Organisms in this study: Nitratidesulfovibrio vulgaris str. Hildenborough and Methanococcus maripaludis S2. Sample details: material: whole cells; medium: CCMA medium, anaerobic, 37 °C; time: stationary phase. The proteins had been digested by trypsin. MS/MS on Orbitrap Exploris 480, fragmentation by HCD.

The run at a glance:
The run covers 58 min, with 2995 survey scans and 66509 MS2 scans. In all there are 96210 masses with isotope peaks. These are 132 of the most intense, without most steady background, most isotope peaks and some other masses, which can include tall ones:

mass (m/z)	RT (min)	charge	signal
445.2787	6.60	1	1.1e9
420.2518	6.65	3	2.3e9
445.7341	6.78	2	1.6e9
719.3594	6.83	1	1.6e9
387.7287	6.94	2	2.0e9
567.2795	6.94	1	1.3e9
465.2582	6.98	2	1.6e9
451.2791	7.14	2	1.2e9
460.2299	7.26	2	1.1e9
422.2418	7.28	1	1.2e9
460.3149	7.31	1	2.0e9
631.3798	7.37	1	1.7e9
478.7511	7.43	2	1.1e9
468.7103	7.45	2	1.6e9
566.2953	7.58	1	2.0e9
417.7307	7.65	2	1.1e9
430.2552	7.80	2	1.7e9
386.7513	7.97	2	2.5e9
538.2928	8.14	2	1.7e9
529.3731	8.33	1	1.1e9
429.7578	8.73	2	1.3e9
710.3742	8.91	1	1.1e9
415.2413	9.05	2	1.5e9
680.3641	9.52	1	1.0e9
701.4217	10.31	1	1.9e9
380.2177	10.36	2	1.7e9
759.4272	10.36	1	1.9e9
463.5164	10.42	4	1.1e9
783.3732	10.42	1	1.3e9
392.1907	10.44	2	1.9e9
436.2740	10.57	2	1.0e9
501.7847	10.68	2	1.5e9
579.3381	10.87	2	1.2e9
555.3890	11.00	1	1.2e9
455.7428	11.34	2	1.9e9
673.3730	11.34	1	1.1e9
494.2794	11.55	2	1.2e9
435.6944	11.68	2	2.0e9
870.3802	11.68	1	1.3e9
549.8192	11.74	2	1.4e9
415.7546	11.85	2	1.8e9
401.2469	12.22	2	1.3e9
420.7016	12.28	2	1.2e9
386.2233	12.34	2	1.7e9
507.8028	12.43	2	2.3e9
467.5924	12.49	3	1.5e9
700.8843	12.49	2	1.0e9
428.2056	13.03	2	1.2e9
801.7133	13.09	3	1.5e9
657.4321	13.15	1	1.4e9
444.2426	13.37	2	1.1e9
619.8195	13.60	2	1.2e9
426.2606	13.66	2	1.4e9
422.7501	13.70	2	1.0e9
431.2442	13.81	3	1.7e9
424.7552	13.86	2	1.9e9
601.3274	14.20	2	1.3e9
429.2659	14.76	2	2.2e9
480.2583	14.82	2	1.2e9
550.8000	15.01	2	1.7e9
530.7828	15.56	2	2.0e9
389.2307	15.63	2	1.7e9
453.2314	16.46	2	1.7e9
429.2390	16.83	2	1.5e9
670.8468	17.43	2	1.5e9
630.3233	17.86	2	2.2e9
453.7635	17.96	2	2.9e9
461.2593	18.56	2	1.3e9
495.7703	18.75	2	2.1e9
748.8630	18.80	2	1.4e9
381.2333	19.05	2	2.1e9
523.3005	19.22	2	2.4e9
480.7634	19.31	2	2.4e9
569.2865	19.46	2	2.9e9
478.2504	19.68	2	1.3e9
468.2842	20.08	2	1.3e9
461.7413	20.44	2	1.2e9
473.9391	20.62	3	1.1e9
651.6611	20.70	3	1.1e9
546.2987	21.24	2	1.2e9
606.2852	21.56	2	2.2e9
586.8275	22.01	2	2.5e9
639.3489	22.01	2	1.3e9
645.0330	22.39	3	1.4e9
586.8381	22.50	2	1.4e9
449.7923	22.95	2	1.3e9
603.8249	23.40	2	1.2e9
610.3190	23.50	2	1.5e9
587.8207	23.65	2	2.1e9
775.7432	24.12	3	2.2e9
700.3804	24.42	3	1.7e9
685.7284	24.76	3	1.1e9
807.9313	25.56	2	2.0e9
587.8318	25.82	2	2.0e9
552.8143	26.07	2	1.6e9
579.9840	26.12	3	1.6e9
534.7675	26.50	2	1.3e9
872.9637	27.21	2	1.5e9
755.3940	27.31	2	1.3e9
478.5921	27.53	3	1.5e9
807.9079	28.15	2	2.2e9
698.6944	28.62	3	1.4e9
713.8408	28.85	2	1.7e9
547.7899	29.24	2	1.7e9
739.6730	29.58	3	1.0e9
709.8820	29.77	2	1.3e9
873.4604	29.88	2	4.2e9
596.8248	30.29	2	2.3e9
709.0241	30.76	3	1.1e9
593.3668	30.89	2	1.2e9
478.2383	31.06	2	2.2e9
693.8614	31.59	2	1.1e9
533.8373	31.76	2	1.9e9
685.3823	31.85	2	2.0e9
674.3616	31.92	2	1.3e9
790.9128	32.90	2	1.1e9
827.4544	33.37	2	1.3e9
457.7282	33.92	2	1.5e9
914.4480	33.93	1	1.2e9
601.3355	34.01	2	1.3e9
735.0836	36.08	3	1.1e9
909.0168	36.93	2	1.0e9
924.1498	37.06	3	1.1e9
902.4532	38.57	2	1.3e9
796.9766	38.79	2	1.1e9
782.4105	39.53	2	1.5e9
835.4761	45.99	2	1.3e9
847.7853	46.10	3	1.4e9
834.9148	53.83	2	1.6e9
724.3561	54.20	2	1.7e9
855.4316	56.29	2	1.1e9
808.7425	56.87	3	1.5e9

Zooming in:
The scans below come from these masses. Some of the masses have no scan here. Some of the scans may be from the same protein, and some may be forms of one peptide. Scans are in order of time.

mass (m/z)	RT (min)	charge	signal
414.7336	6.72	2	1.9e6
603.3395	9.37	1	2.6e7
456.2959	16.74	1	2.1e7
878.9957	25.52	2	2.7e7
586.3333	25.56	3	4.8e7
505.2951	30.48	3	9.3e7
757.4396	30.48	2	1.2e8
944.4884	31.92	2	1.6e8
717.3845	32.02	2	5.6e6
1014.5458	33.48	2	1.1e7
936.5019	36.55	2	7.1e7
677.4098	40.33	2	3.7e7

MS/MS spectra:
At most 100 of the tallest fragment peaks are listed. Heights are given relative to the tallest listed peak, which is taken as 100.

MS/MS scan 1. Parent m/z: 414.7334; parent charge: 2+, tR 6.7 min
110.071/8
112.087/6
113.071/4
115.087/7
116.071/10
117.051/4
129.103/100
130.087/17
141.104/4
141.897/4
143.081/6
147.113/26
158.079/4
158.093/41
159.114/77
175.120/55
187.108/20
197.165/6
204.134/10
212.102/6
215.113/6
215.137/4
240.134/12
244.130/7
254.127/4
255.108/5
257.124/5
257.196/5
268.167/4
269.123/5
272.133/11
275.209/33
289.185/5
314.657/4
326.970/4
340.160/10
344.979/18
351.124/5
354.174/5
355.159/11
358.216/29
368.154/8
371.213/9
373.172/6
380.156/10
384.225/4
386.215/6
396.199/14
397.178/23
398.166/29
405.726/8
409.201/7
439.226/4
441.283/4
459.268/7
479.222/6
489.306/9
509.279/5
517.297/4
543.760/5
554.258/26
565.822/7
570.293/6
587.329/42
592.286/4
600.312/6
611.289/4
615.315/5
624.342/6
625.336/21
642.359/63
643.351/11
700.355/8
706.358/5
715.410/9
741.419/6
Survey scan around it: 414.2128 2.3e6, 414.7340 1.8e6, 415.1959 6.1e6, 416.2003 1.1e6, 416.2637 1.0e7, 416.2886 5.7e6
Top candidate: SVH[Oxidation]VDKK
ID confidence: probable, 90%
Protein: Small ribosomal subunit protein uS10 (rpsJ, Q72CI1, Nitratidesulfovibrio vulgaris)
What each peak is: y1 147.113; y2 275.209; y4 489.306; y5 642.359; y6 741.419; y6^2+ 371.213; b2 187.108; b3 340.160; b4 439.226; b5 554.258; y1-H2O 129.103; y1-NH3 130.087; y2-H2O 257.196; y5-H2O 624.342; y5-NH3 625.336; a2 159.114; precursor-H2O^2+ 405.726; int(H[Oxidation]VD) 368.154; imm. H 110.071

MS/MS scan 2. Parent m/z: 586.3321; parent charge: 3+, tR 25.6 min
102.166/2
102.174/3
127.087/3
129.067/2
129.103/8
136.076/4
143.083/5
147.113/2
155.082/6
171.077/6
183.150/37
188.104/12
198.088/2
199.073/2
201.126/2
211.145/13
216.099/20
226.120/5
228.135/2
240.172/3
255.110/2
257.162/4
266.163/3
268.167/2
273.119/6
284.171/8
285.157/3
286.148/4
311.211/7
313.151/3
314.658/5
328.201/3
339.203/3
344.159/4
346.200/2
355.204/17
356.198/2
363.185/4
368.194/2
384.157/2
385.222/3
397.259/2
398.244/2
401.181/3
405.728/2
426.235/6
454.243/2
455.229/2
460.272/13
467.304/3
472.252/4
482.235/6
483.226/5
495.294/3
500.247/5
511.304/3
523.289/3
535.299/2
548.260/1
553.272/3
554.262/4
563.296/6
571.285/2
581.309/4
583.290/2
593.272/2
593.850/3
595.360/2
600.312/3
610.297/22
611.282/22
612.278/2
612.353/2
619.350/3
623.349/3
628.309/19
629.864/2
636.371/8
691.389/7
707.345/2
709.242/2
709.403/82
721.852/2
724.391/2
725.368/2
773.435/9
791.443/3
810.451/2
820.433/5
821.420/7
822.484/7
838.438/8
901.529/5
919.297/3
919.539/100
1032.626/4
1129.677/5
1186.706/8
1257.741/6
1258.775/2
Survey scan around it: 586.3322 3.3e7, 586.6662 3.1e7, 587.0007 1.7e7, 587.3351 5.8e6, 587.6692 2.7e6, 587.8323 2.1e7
Top candidate: NTGAGVAGPIPLPTNIHK
ID confidence: confident, 99%
Protein: Small ribosomal subunit protein uS10 (rpsJ, Q72CI1, Nitratidesulfovibrio vulgaris)
What each peak is: y1 147.113; y2 284.171; y3 397.259; y4 511.304; y5 612.353; y6 709.403; y6^2+ 355.204; y7 822.484; y8 919.539; y8^2+ 460.272; y9 1032.626; y10 1129.677; y11 1186.706; y11^2+ 593.850; y12 1257.741; b2 216.099; b3 273.119; b4 344.159; b5 401.181; b6 500.247; b7 571.285; b8 628.309; b9 725.368; b10 838.438; y1-H2O 129.103; y2-H2O 266.163; y6-H2O 691.389; y6-H2O^2+ 346.200; y8-H2O 901.529; b2-H2O 198.088; b2-NH3 199.073; b3-H2O 255.110; b5-NH3 384.157; b6-H2O 482.235; b6-NH3 483.226; b7-H2O 553.272; b7-NH3 554.262; b8-H2O 610.297; b8-NH3 611.282; b9-H2O 707.345; b10-H2O 820.433; b10-NH3 821.420; a2 188.104; a6 472.252; a8 600.312; a10 810.451; int(GP-CO) 127.087; int(GA) 129.067; int(GP) 155.082; int(PI-CO) 183.150; int(PI) 211.145; int(AGP) 226.120; int(NI) 228.135; int(GPI) 268.167; int(GAGV) 285.157; int(PTN) 313.151; int(AGPI) 339.203; int(LPTN) 426.235; int(PLPTN) 523.289; int(PTNIH) 563.296; int(PLPTNI) 636.371

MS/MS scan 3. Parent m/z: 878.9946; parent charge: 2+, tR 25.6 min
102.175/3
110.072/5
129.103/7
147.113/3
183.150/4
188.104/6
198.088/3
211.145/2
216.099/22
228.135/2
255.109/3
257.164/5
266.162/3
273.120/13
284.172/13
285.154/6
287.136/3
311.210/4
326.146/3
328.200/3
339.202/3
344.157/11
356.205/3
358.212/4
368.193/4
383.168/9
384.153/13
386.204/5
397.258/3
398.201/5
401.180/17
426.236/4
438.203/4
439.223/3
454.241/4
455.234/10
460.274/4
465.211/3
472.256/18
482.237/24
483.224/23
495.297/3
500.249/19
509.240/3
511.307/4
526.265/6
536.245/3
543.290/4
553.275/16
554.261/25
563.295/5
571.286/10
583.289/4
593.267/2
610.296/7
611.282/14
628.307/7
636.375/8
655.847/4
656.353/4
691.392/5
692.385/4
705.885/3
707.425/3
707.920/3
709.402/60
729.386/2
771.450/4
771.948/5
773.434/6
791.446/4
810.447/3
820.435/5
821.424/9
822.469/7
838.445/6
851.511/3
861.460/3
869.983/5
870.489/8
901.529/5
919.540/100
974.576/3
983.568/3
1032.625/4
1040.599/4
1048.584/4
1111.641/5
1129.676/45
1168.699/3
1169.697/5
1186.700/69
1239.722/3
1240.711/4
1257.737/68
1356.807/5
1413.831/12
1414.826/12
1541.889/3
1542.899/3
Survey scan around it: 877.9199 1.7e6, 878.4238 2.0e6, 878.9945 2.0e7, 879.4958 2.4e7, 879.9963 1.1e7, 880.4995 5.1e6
The same neutral mass as scan 2, at another charge and at about the same time. Recurring here: scan 2's y2, y3, y6, y8, y9, y10, y11 and y12.
Top candidate: NTGAGVAGPIPLPTNIHK
ID confidence: confident, 99%
Protein: Small ribosomal subunit protein uS10 (rpsJ, Q72CI1, Nitratidesulfovibrio vulgaris)
What each peak is: y1 147.113; y2 284.172; y3 397.258; y6 709.402; y8 919.540; y9 1032.625; y10 1129.676; y11 1186.700; y12 1257.737; y13 1356.807; y14 1413.831; y16 1541.889; y16^2+ 771.450; b2 216.099; b3 273.120; b4 344.157; b5 401.180; b6 500.249; b7 571.286; b8 628.307; b10 838.445; b12 1048.584; y1-H2O 129.103; y2-H2O 266.162; y6-H2O 691.392; y8-H2O 901.529; y11-H2O 1168.699; y12-H2O 1239.722; y12-NH3 1240.711; b2-H2O 198.088; b3-H2O 255.109; b4-H2O 326.146; b5-H2O 383.168; b5-NH3 384.153; b6-H2O 482.237; b6-NH3 483.224; b7-H2O 553.275; b7-NH3 554.261; b8-H2O 610.296; b8-NH3 611.282; b10-H2O 820.435; b10-NH3 821.424; a2 188.104; a6 472.256; a7 543.290; a10 810.447; precursor-H2O^2+ 869.983; int(PI-CO) 183.150; int(PI) 211.145; int(NI) 228.135; int(TGAG) 287.136; int(AGPI) 339.202; int(LPTN) 426.236; int(PTNIH) 563.295; int(PLPTNI) 636.375; imm. H 110.072; y16^2+ isotope 771.948; precursor-H2O^2+ isotope 870.489; y11-H2O isotope 1169.697; y14 isotope 1414.826; y16 isotope 1542.899

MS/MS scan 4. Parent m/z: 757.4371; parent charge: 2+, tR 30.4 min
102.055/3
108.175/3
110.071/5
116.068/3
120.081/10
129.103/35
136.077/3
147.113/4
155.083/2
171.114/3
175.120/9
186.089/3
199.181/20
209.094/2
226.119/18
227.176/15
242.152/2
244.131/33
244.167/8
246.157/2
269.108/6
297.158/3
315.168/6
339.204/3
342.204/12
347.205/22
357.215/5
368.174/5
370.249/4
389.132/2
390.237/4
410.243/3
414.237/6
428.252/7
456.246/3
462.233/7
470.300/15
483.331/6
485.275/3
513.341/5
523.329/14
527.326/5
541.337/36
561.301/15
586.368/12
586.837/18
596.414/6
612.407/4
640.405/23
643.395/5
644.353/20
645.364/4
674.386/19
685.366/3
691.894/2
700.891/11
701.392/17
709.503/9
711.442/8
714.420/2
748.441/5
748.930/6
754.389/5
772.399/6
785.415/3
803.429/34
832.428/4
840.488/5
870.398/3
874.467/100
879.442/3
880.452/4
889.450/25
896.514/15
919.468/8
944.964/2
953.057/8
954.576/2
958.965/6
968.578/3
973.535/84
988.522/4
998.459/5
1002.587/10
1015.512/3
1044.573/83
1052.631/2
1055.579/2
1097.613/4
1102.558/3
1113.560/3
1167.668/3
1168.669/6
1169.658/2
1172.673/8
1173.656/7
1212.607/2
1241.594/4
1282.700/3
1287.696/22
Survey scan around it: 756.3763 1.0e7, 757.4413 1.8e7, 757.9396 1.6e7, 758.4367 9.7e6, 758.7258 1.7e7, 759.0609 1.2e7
Top candidate: ILDKAVAEIVDTAR
ID confidence: confident, 99%
Protein: Small ribosomal subunit protein uS10 (rpsJ, Q72CI1, Nitratidesulfovibrio vulgaris)
What each peak is: y1 175.120; y2 246.157; y3 347.205; y4 462.233; y5 561.301; y6 674.386; y7 803.429; y8 874.467; y9 973.535; y10 1044.573; y11 1172.673; y11^2+ 586.837; y12 1287.696; y12^2+ 644.353; y13^2+ 700.891; b2 227.176; b3 342.204; b4 470.300; b5 541.337; b6 640.405; b7 711.442; b8 840.488; b10 1052.631; b11 1167.668; y7-H2O 785.415; y13-H2O^2+ 691.894; b5-H2O 523.329; a2 199.181; a5 513.341; a6 612.407; precursor-NH3^2+ 748.930; int(AV) 171.114; int(AVA) 242.152; int(DK) 244.131; int(DKA) 315.168; int(LDK) 357.215; int(DKAV) 414.237; int(LDKA) 428.252; imm. E 102.055; y13^2+ isotope 701.392
Apparently also in the isolation window: KAAVILISDGEANVGMDPVTAAK, charge 3, m/z 757.41; its peaks: y1 147.113; b4 370.249; y4 390.237; b5 483.331; b6 596.414; b7 709.503; y8 832.428; y9 889.450; b10 968.578; y10 988.522; y11 1102.558; b12 1168.669; b13 1282.700

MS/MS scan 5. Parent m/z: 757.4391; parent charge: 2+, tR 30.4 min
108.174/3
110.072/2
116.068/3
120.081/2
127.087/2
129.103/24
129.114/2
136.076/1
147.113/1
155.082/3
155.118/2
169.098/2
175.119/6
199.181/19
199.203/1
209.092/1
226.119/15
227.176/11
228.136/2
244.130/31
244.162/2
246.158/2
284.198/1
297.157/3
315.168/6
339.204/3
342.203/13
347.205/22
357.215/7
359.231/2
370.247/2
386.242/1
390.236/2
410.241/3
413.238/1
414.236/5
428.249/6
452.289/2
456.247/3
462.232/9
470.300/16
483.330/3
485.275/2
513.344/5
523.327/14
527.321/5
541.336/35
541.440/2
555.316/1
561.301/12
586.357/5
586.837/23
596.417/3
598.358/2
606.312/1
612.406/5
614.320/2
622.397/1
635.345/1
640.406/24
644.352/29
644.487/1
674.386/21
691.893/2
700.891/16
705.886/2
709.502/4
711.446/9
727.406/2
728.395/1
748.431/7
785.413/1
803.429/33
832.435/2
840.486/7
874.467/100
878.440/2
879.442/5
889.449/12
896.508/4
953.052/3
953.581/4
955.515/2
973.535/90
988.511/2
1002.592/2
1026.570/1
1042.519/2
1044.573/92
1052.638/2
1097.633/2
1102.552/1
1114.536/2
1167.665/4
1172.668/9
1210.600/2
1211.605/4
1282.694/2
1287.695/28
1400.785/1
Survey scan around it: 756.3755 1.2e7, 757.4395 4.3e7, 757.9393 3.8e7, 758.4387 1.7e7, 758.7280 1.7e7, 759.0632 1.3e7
Same precursor as scan 4 and at about the same time. Recurring here: that scan's y8, y9, y10, y11, y11^2+, y12, y12^2+ and y13^2+.
Top candidate: ILDKAVAEIVDTAR
ID confidence: confident, 99%
Protein: Small ribosomal subunit protein uS10 (rpsJ, Q72CI1, Nitratidesulfovibrio vulgaris)
What each peak is: y1 175.119; y2 246.158; y3 347.205; y4 462.232; y5 561.301; y6 674.386; y7 803.429; y8 874.467; y9 973.535; y10 1044.573; y11 1172.668; y11^2+ 586.837; y12 1287.695; y12^2+ 644.352; y13 1400.785; y13^2+ 700.891; b2 227.176; b3 342.203; b4 470.300; b5 541.336; b6 640.406; b7 711.446; b8 840.486; b10 1052.638; b11 1167.665; y7-H2O 785.413; y10-H2O 1026.570; y12-H2O^2+ 635.345; y13-H2O^2+ 691.893; b4-H2O 452.289; b5-H2O 523.327; b6-H2O 622.397; a2 199.181; a5 513.344; a6 612.406; precursor-H2O^2+ 748.431; int(DK) 244.130; int(DKA) 315.168; int(LDK) 357.215; int(VAEI) 413.238; int(DKAV) 414.236; int(LDKA) 428.249; imm. R 129.114
Apparently also in the isolation window: KAAVILISDGEANVGMDPVTAAK, charge 3, m/z 757.41; its peaks: y1 147.113; b4 370.247; y4 390.236; b5 483.330; y6 586.357; b6 596.417; b7 709.502; y9 889.449; y10 988.511

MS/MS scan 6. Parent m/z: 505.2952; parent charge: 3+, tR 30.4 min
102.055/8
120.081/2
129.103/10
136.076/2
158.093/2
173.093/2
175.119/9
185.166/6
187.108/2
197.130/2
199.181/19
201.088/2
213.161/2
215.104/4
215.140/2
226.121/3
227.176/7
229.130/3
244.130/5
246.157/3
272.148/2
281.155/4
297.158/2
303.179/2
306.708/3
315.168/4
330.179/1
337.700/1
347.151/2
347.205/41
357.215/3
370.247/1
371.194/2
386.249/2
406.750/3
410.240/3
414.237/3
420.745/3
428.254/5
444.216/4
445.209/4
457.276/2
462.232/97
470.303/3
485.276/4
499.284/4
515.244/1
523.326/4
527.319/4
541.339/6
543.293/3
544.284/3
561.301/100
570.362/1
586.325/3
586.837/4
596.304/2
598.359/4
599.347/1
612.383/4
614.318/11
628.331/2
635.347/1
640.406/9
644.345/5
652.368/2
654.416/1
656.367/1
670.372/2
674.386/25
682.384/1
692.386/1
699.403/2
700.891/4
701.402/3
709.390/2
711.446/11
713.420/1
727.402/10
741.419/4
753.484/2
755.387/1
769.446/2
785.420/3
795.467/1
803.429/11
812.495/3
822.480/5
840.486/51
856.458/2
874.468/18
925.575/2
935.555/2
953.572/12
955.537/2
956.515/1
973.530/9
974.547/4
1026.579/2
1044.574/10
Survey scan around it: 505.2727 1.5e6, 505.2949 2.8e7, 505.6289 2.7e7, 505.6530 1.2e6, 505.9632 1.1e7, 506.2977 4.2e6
Same neutral mass as scan 5, in a different charge state and at about the same time. Recurring here: scan 5's y6, y7, y8, y9, y10, y11^2+, y12^2+ and y13^2+.
Top candidate: ILDKAVAEIVDTAR
ID confidence: confident, 99%
Protein: Small ribosomal subunit protein uS10 (rpsJ, Q72CI1, Nitratidesulfovibrio vulgaris)
What each peak is: y1 175.119; y2 246.157; y3 347.205; y4 462.232; y5 561.301; y5^2+ 281.155; y6 674.386; y6^2+ 337.700; y7 803.429; y8 874.468; y9 973.530; y10 1044.574; y11^2+ 586.837; y12^2+ 644.345; y13^2+ 700.891; b2 227.176; b4 470.303; b5 541.339; b6 640.406; b7 711.446; b8 840.486; b8^2+ 420.745; b9 953.572; b13^2+ 670.372; y1-NH3 158.093; y2-NH3 229.130; y3-NH3 330.179; y4-H2O 444.216; y4-NH3 445.209; y5-H2O 543.293; y5-H2O^2+ 272.148; y6-H2O 656.367; y7-H2O 785.420; y8-H2O 856.458; y9-H2O 955.537; y9-NH3 956.515; y12-H2O^2+ 635.347; y13-NH3^2+ 692.386; b5-H2O 523.326; b8-H2O 822.480; b9-H2O 935.555; a2 199.181; a8 812.495; a9 925.575; precursor-H2O^3+ 499.284; int(TA) 173.093; int(IV-CO) 185.166; int(VD-CO) 187.108; int(AE) 201.088; int(IV) 213.161; int(VD) 215.104; int(DK) 244.130; int(DKA) 315.168; int(LDK) 357.215; int(KAVA) 370.247; int(AVAE) 371.194; int(DKAV) 414.237; int(LDKA) 428.254; imm. E 102.055

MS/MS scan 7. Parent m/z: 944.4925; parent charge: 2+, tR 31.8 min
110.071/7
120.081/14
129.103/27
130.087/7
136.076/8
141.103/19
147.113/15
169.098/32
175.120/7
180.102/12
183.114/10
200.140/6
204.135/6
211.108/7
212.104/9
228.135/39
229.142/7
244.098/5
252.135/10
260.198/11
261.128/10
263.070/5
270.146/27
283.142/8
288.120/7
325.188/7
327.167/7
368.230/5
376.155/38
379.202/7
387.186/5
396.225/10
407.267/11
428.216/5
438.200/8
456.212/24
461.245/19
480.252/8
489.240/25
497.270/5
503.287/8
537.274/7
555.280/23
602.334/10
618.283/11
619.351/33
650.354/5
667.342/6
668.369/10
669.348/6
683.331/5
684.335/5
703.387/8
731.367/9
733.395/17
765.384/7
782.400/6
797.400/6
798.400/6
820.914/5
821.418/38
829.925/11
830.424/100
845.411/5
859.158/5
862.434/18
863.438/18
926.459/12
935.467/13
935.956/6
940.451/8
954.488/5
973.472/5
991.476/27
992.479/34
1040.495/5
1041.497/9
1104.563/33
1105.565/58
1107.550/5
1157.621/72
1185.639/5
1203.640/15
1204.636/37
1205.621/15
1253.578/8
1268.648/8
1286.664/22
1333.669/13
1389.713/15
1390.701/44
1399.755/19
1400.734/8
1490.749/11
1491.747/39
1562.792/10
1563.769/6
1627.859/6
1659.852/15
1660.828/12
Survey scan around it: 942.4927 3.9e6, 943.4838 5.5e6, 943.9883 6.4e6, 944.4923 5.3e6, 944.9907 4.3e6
Top candidate: LM[Oxidation]DILEPTQQTVDALGK
ID confidence: confident, 99%
Protein: Small ribosomal subunit protein uS10 (rpsJ, Q72CI1, Nitratidesulfovibrio vulgaris)
What each peak is: y1 147.113; y2 204.135; y5 503.287; y11 1157.621; y12 1286.664; y13 1399.755; y15 1627.859; b2 261.128; b3 376.155; b4 489.240; b6 731.367; y1-H2O 129.103; y1-NH3 130.087; y12-H2O 1268.648; b9-NH3 1040.495; a4 461.245
Apparently also in the isolation window: LNPATGEVLEENPDFLK, charge 2, m/z 943.48; its peaks: b2 228.135; y2 260.198; b3 325.188; b4 396.225; y3 407.267; y5 619.351; y6 733.395; y7 862.434; y8 991.476; y9 1104.563; y13 1490.749

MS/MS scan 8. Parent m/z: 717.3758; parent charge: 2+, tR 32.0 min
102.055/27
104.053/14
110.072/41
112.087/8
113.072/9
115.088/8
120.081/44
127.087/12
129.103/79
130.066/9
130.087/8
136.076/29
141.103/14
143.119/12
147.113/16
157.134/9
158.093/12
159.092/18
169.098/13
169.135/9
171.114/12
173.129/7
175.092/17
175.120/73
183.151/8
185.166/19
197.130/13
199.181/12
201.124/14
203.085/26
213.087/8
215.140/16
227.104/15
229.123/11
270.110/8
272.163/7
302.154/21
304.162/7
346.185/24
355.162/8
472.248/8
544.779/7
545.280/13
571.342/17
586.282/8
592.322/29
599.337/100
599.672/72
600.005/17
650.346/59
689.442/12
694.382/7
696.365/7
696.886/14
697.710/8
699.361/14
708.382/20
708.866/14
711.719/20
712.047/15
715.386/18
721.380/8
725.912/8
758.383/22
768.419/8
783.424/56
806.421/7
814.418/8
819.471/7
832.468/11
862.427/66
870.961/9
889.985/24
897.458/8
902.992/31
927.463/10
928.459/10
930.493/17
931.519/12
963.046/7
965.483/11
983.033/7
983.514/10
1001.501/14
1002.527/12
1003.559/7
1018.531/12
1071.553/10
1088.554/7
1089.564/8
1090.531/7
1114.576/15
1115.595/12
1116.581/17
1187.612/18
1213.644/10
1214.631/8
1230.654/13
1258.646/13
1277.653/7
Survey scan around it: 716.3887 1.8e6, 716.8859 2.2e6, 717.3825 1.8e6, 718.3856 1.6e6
Top candidate: unidentified

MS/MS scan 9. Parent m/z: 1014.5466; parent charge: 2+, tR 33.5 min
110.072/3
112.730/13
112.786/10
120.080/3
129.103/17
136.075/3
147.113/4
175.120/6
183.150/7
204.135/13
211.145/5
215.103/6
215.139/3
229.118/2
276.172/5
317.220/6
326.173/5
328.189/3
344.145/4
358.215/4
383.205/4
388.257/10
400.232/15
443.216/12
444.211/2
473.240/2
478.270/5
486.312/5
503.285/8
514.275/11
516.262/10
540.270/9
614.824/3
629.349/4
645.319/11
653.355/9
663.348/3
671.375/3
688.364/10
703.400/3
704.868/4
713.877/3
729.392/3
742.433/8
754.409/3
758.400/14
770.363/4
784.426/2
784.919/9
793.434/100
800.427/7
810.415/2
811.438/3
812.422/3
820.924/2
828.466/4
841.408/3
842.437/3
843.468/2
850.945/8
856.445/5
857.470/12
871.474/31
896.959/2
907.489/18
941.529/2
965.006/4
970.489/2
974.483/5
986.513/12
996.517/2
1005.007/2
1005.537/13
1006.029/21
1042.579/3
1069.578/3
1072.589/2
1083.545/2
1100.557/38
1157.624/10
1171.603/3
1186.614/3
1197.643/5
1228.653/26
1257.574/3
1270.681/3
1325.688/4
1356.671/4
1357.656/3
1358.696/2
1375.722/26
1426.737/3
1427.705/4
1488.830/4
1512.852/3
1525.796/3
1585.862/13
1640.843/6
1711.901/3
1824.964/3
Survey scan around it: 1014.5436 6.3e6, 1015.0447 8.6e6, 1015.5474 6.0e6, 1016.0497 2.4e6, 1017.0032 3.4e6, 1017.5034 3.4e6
Against scan 7, this peptide measures about 140.11 Da heavier. The peaks in common include scan 7's y1, y2, y5 and y11. Moved by the same mass: scan 7's b3 to 516.262 (b4 here), b4 to 629.349 (b5 here), b6 to 871.474 (b7 here).
Top candidate: RLMDILEPTQQTVDALGK
ID confidence: confident, 99%
Protein: Small ribosomal subunit protein uS10 (rpsJ, Q72CI1, Nitratidesulfovibrio vulgaris)
What each peak is: y1 147.113; y2 204.135; y3 317.220; y4 388.257; y5 503.285; y7 703.400; y11 1157.624; y14 1512.852; b4 516.262; b5 629.349; b6 742.433; b7 871.474; b9 1069.578; b10 1197.643; b11 1325.688; b11^2+ 663.348; b12 1426.737; b12^2+ 713.877; b13 1525.796; b14 1640.843; b14^2+ 820.924; b15^2+ 856.445; b16 1824.964; y1-H2O 129.103; b12-H2O^2+ 704.868; b13-H2O^2+ 754.409; b14-NH3^2+ 812.422; precursor-H2O^2+ 1005.537; precursor-NH3^2+ 1006.029; int(QTVD) 444.211
Apparently also in the isolation window: VDLDPIFKNEVIMNPQR, charge 2, m/z 1014.53; its peaks: y1 175.120; b2 215.103; b3 328.189; y3 400.232; b4 443.216; y4 514.275; b5 540.270; y5 645.319; b6 653.355; y6 758.400; b7 800.427; y7 857.470; y8 986.513; y9 1100.557; b10 1171.603; y10 1228.653; b11 1270.681; y11 1375.722; y13 1585.862

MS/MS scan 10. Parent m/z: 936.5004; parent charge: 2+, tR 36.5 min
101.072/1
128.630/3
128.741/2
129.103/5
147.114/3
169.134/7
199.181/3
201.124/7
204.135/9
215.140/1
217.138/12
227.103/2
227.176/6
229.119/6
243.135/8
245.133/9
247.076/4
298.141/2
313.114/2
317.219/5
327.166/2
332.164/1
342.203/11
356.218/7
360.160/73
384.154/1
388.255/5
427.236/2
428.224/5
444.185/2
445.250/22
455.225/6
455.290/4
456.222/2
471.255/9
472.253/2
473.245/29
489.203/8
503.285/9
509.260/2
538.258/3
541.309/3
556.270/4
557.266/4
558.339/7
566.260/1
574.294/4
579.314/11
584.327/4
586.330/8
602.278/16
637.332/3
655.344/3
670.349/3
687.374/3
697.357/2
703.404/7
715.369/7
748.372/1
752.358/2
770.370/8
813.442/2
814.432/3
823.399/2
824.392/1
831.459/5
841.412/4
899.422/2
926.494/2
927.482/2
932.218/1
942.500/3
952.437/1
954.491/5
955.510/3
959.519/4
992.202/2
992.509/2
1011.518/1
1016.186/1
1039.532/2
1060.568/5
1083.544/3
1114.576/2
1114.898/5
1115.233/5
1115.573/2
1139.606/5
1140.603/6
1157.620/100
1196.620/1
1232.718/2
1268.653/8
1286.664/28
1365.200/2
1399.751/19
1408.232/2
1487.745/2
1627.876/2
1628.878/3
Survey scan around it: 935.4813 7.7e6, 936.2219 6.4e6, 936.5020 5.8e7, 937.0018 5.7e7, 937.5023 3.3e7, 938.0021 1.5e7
Against scan 7, the neutral mass is about 15.98 Da lighter. Recurring here: scan 7's y1, y2, y5, y11, y12 and y13. Shifted by that mass: scan 7's b4 to 473.245, b6 to 715.369.
Top candidate: LMDILEPTQQTVDALGK
ID confidence: confident, 99%
Protein: Small ribosomal subunit protein uS10 (rpsJ, Q72CI1, Nitratidesulfovibrio vulgaris)
What each peak is: y1 147.114; y2 204.135; y3 317.219; y4 388.255; y5 503.285; y7 703.404; y8 831.459; y9 959.519; y10 1060.568; y11 1157.620; y11^2+ 579.314; y12 1286.664; y13 1399.751; y15^2+ 814.432; b2 245.133; b3 360.160; b4 473.245; b5 586.330; b6 715.369; y1-H2O 129.103; y8-H2O 813.442; y9-NH3 942.500; y9-H2O^2+ 471.255; y11-H2O 1139.606; y11-NH3 1140.603; y12-H2O 1268.653; b6-H2O 697.357; a2 217.138; a3 332.164; a4 445.250; a6 687.374; int(IL-CO) 199.181; int(TV) 201.124; int(LE-CO) 215.140; int(EP) 227.103; int(IL) 227.176; int(DI) 229.119; int(LE) 243.135; int(MD) 247.076; int(PTQ) 327.166; int(DIL) 342.203; int(ILE) 356.218; int(PTQQ) 455.225; int(PTQQTV) 655.344; imm. Q 101.072

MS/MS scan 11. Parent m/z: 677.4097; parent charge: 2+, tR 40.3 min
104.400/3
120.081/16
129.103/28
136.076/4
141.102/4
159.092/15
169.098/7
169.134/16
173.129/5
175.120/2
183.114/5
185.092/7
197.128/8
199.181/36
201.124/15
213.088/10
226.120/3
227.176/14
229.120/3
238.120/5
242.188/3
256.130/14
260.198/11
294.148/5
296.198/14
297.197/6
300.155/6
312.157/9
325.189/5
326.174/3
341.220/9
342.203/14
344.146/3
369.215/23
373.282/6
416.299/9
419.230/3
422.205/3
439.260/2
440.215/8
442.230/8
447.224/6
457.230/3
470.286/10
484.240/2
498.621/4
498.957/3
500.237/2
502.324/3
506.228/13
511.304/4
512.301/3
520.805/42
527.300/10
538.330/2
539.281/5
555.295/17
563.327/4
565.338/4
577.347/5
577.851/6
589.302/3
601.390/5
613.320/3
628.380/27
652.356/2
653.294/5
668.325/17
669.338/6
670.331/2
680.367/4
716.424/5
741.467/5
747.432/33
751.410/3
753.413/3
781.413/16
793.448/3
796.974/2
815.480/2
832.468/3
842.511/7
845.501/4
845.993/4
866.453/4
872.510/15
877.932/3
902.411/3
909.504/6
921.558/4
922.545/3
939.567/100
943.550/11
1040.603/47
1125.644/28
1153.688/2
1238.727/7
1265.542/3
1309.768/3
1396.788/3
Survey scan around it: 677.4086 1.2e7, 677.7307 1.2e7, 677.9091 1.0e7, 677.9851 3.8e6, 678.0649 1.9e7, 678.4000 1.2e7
Top candidate: LSLPAGVDVEIKL
ID confidence: confident, 99%
Protein: Small ribosomal subunit protein uS10 (rpsJ, Q72CI1, Nitratidesulfovibrio vulgaris)
What each peak is: y2 260.198; y3 373.282; y4 502.324; y5 601.390; y6 716.424; y7 815.480; y8 872.510; y9 943.550; y10 1040.603; y10^2+ 520.805; y11 1153.688; y11^2+ 577.347; b2 201.124; b8 753.413; y2-H2O 242.188; b2-H2O 183.114; b3-H2O 296.198; a2 173.129; int(PAG) 226.120; int(PAGV) 325.189; int(DVE) 344.146; int(SLPA) 369.215; int(PAGVD) 440.215; int(DVEI) 457.230; int(PAGVDV) 539.281; y11^2+ isotope 577.851
Apparently also in the isolation window: ILDPVPSALWPTIPDKLR, charge 3, m/z 677.73; its peaks: y1 175.120; b2 227.176; b3 342.203; y3 416.299; y5 628.380; y6 741.467; b8 793.448; y7 842.511; y8 939.567; y9 1125.644; y10 1238.727; y11 1309.768

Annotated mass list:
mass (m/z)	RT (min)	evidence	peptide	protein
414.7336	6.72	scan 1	SVH[Oxidation]VDKK	rpsJ
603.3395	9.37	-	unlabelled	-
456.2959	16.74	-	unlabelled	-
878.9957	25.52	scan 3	NTGAGVAGPIPLPTNIHK	rpsJ
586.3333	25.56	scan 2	NTGAGVAGPIPLPTNIHK	rpsJ
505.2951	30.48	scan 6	ILDKAVAEIVDTAR	rpsJ
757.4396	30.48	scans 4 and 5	ILDKAVAEIVDTAR	rpsJ
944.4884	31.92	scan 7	LM[Oxidation]DILEPTQQTVDALGK	rpsJ
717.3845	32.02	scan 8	unlabelled	-
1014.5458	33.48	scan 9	RLMDILEPTQQTVDALGK	rpsJ
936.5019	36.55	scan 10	LMDILEPTQQTVDALGK	rpsJ
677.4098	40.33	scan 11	LSLPAGVDVEIKL	rpsJ

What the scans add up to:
- Scans 1, 2, 3, 4, 5, 6, 7, 9, 10 and 11: 6 peptides of Small ribosomal subunit protein uS10 (rpsJ, Q72CI1, Nitratidesulfovibrio vulgaris). These scans cover residues 20-51, 57-63 and 75-105 of its 105 residues.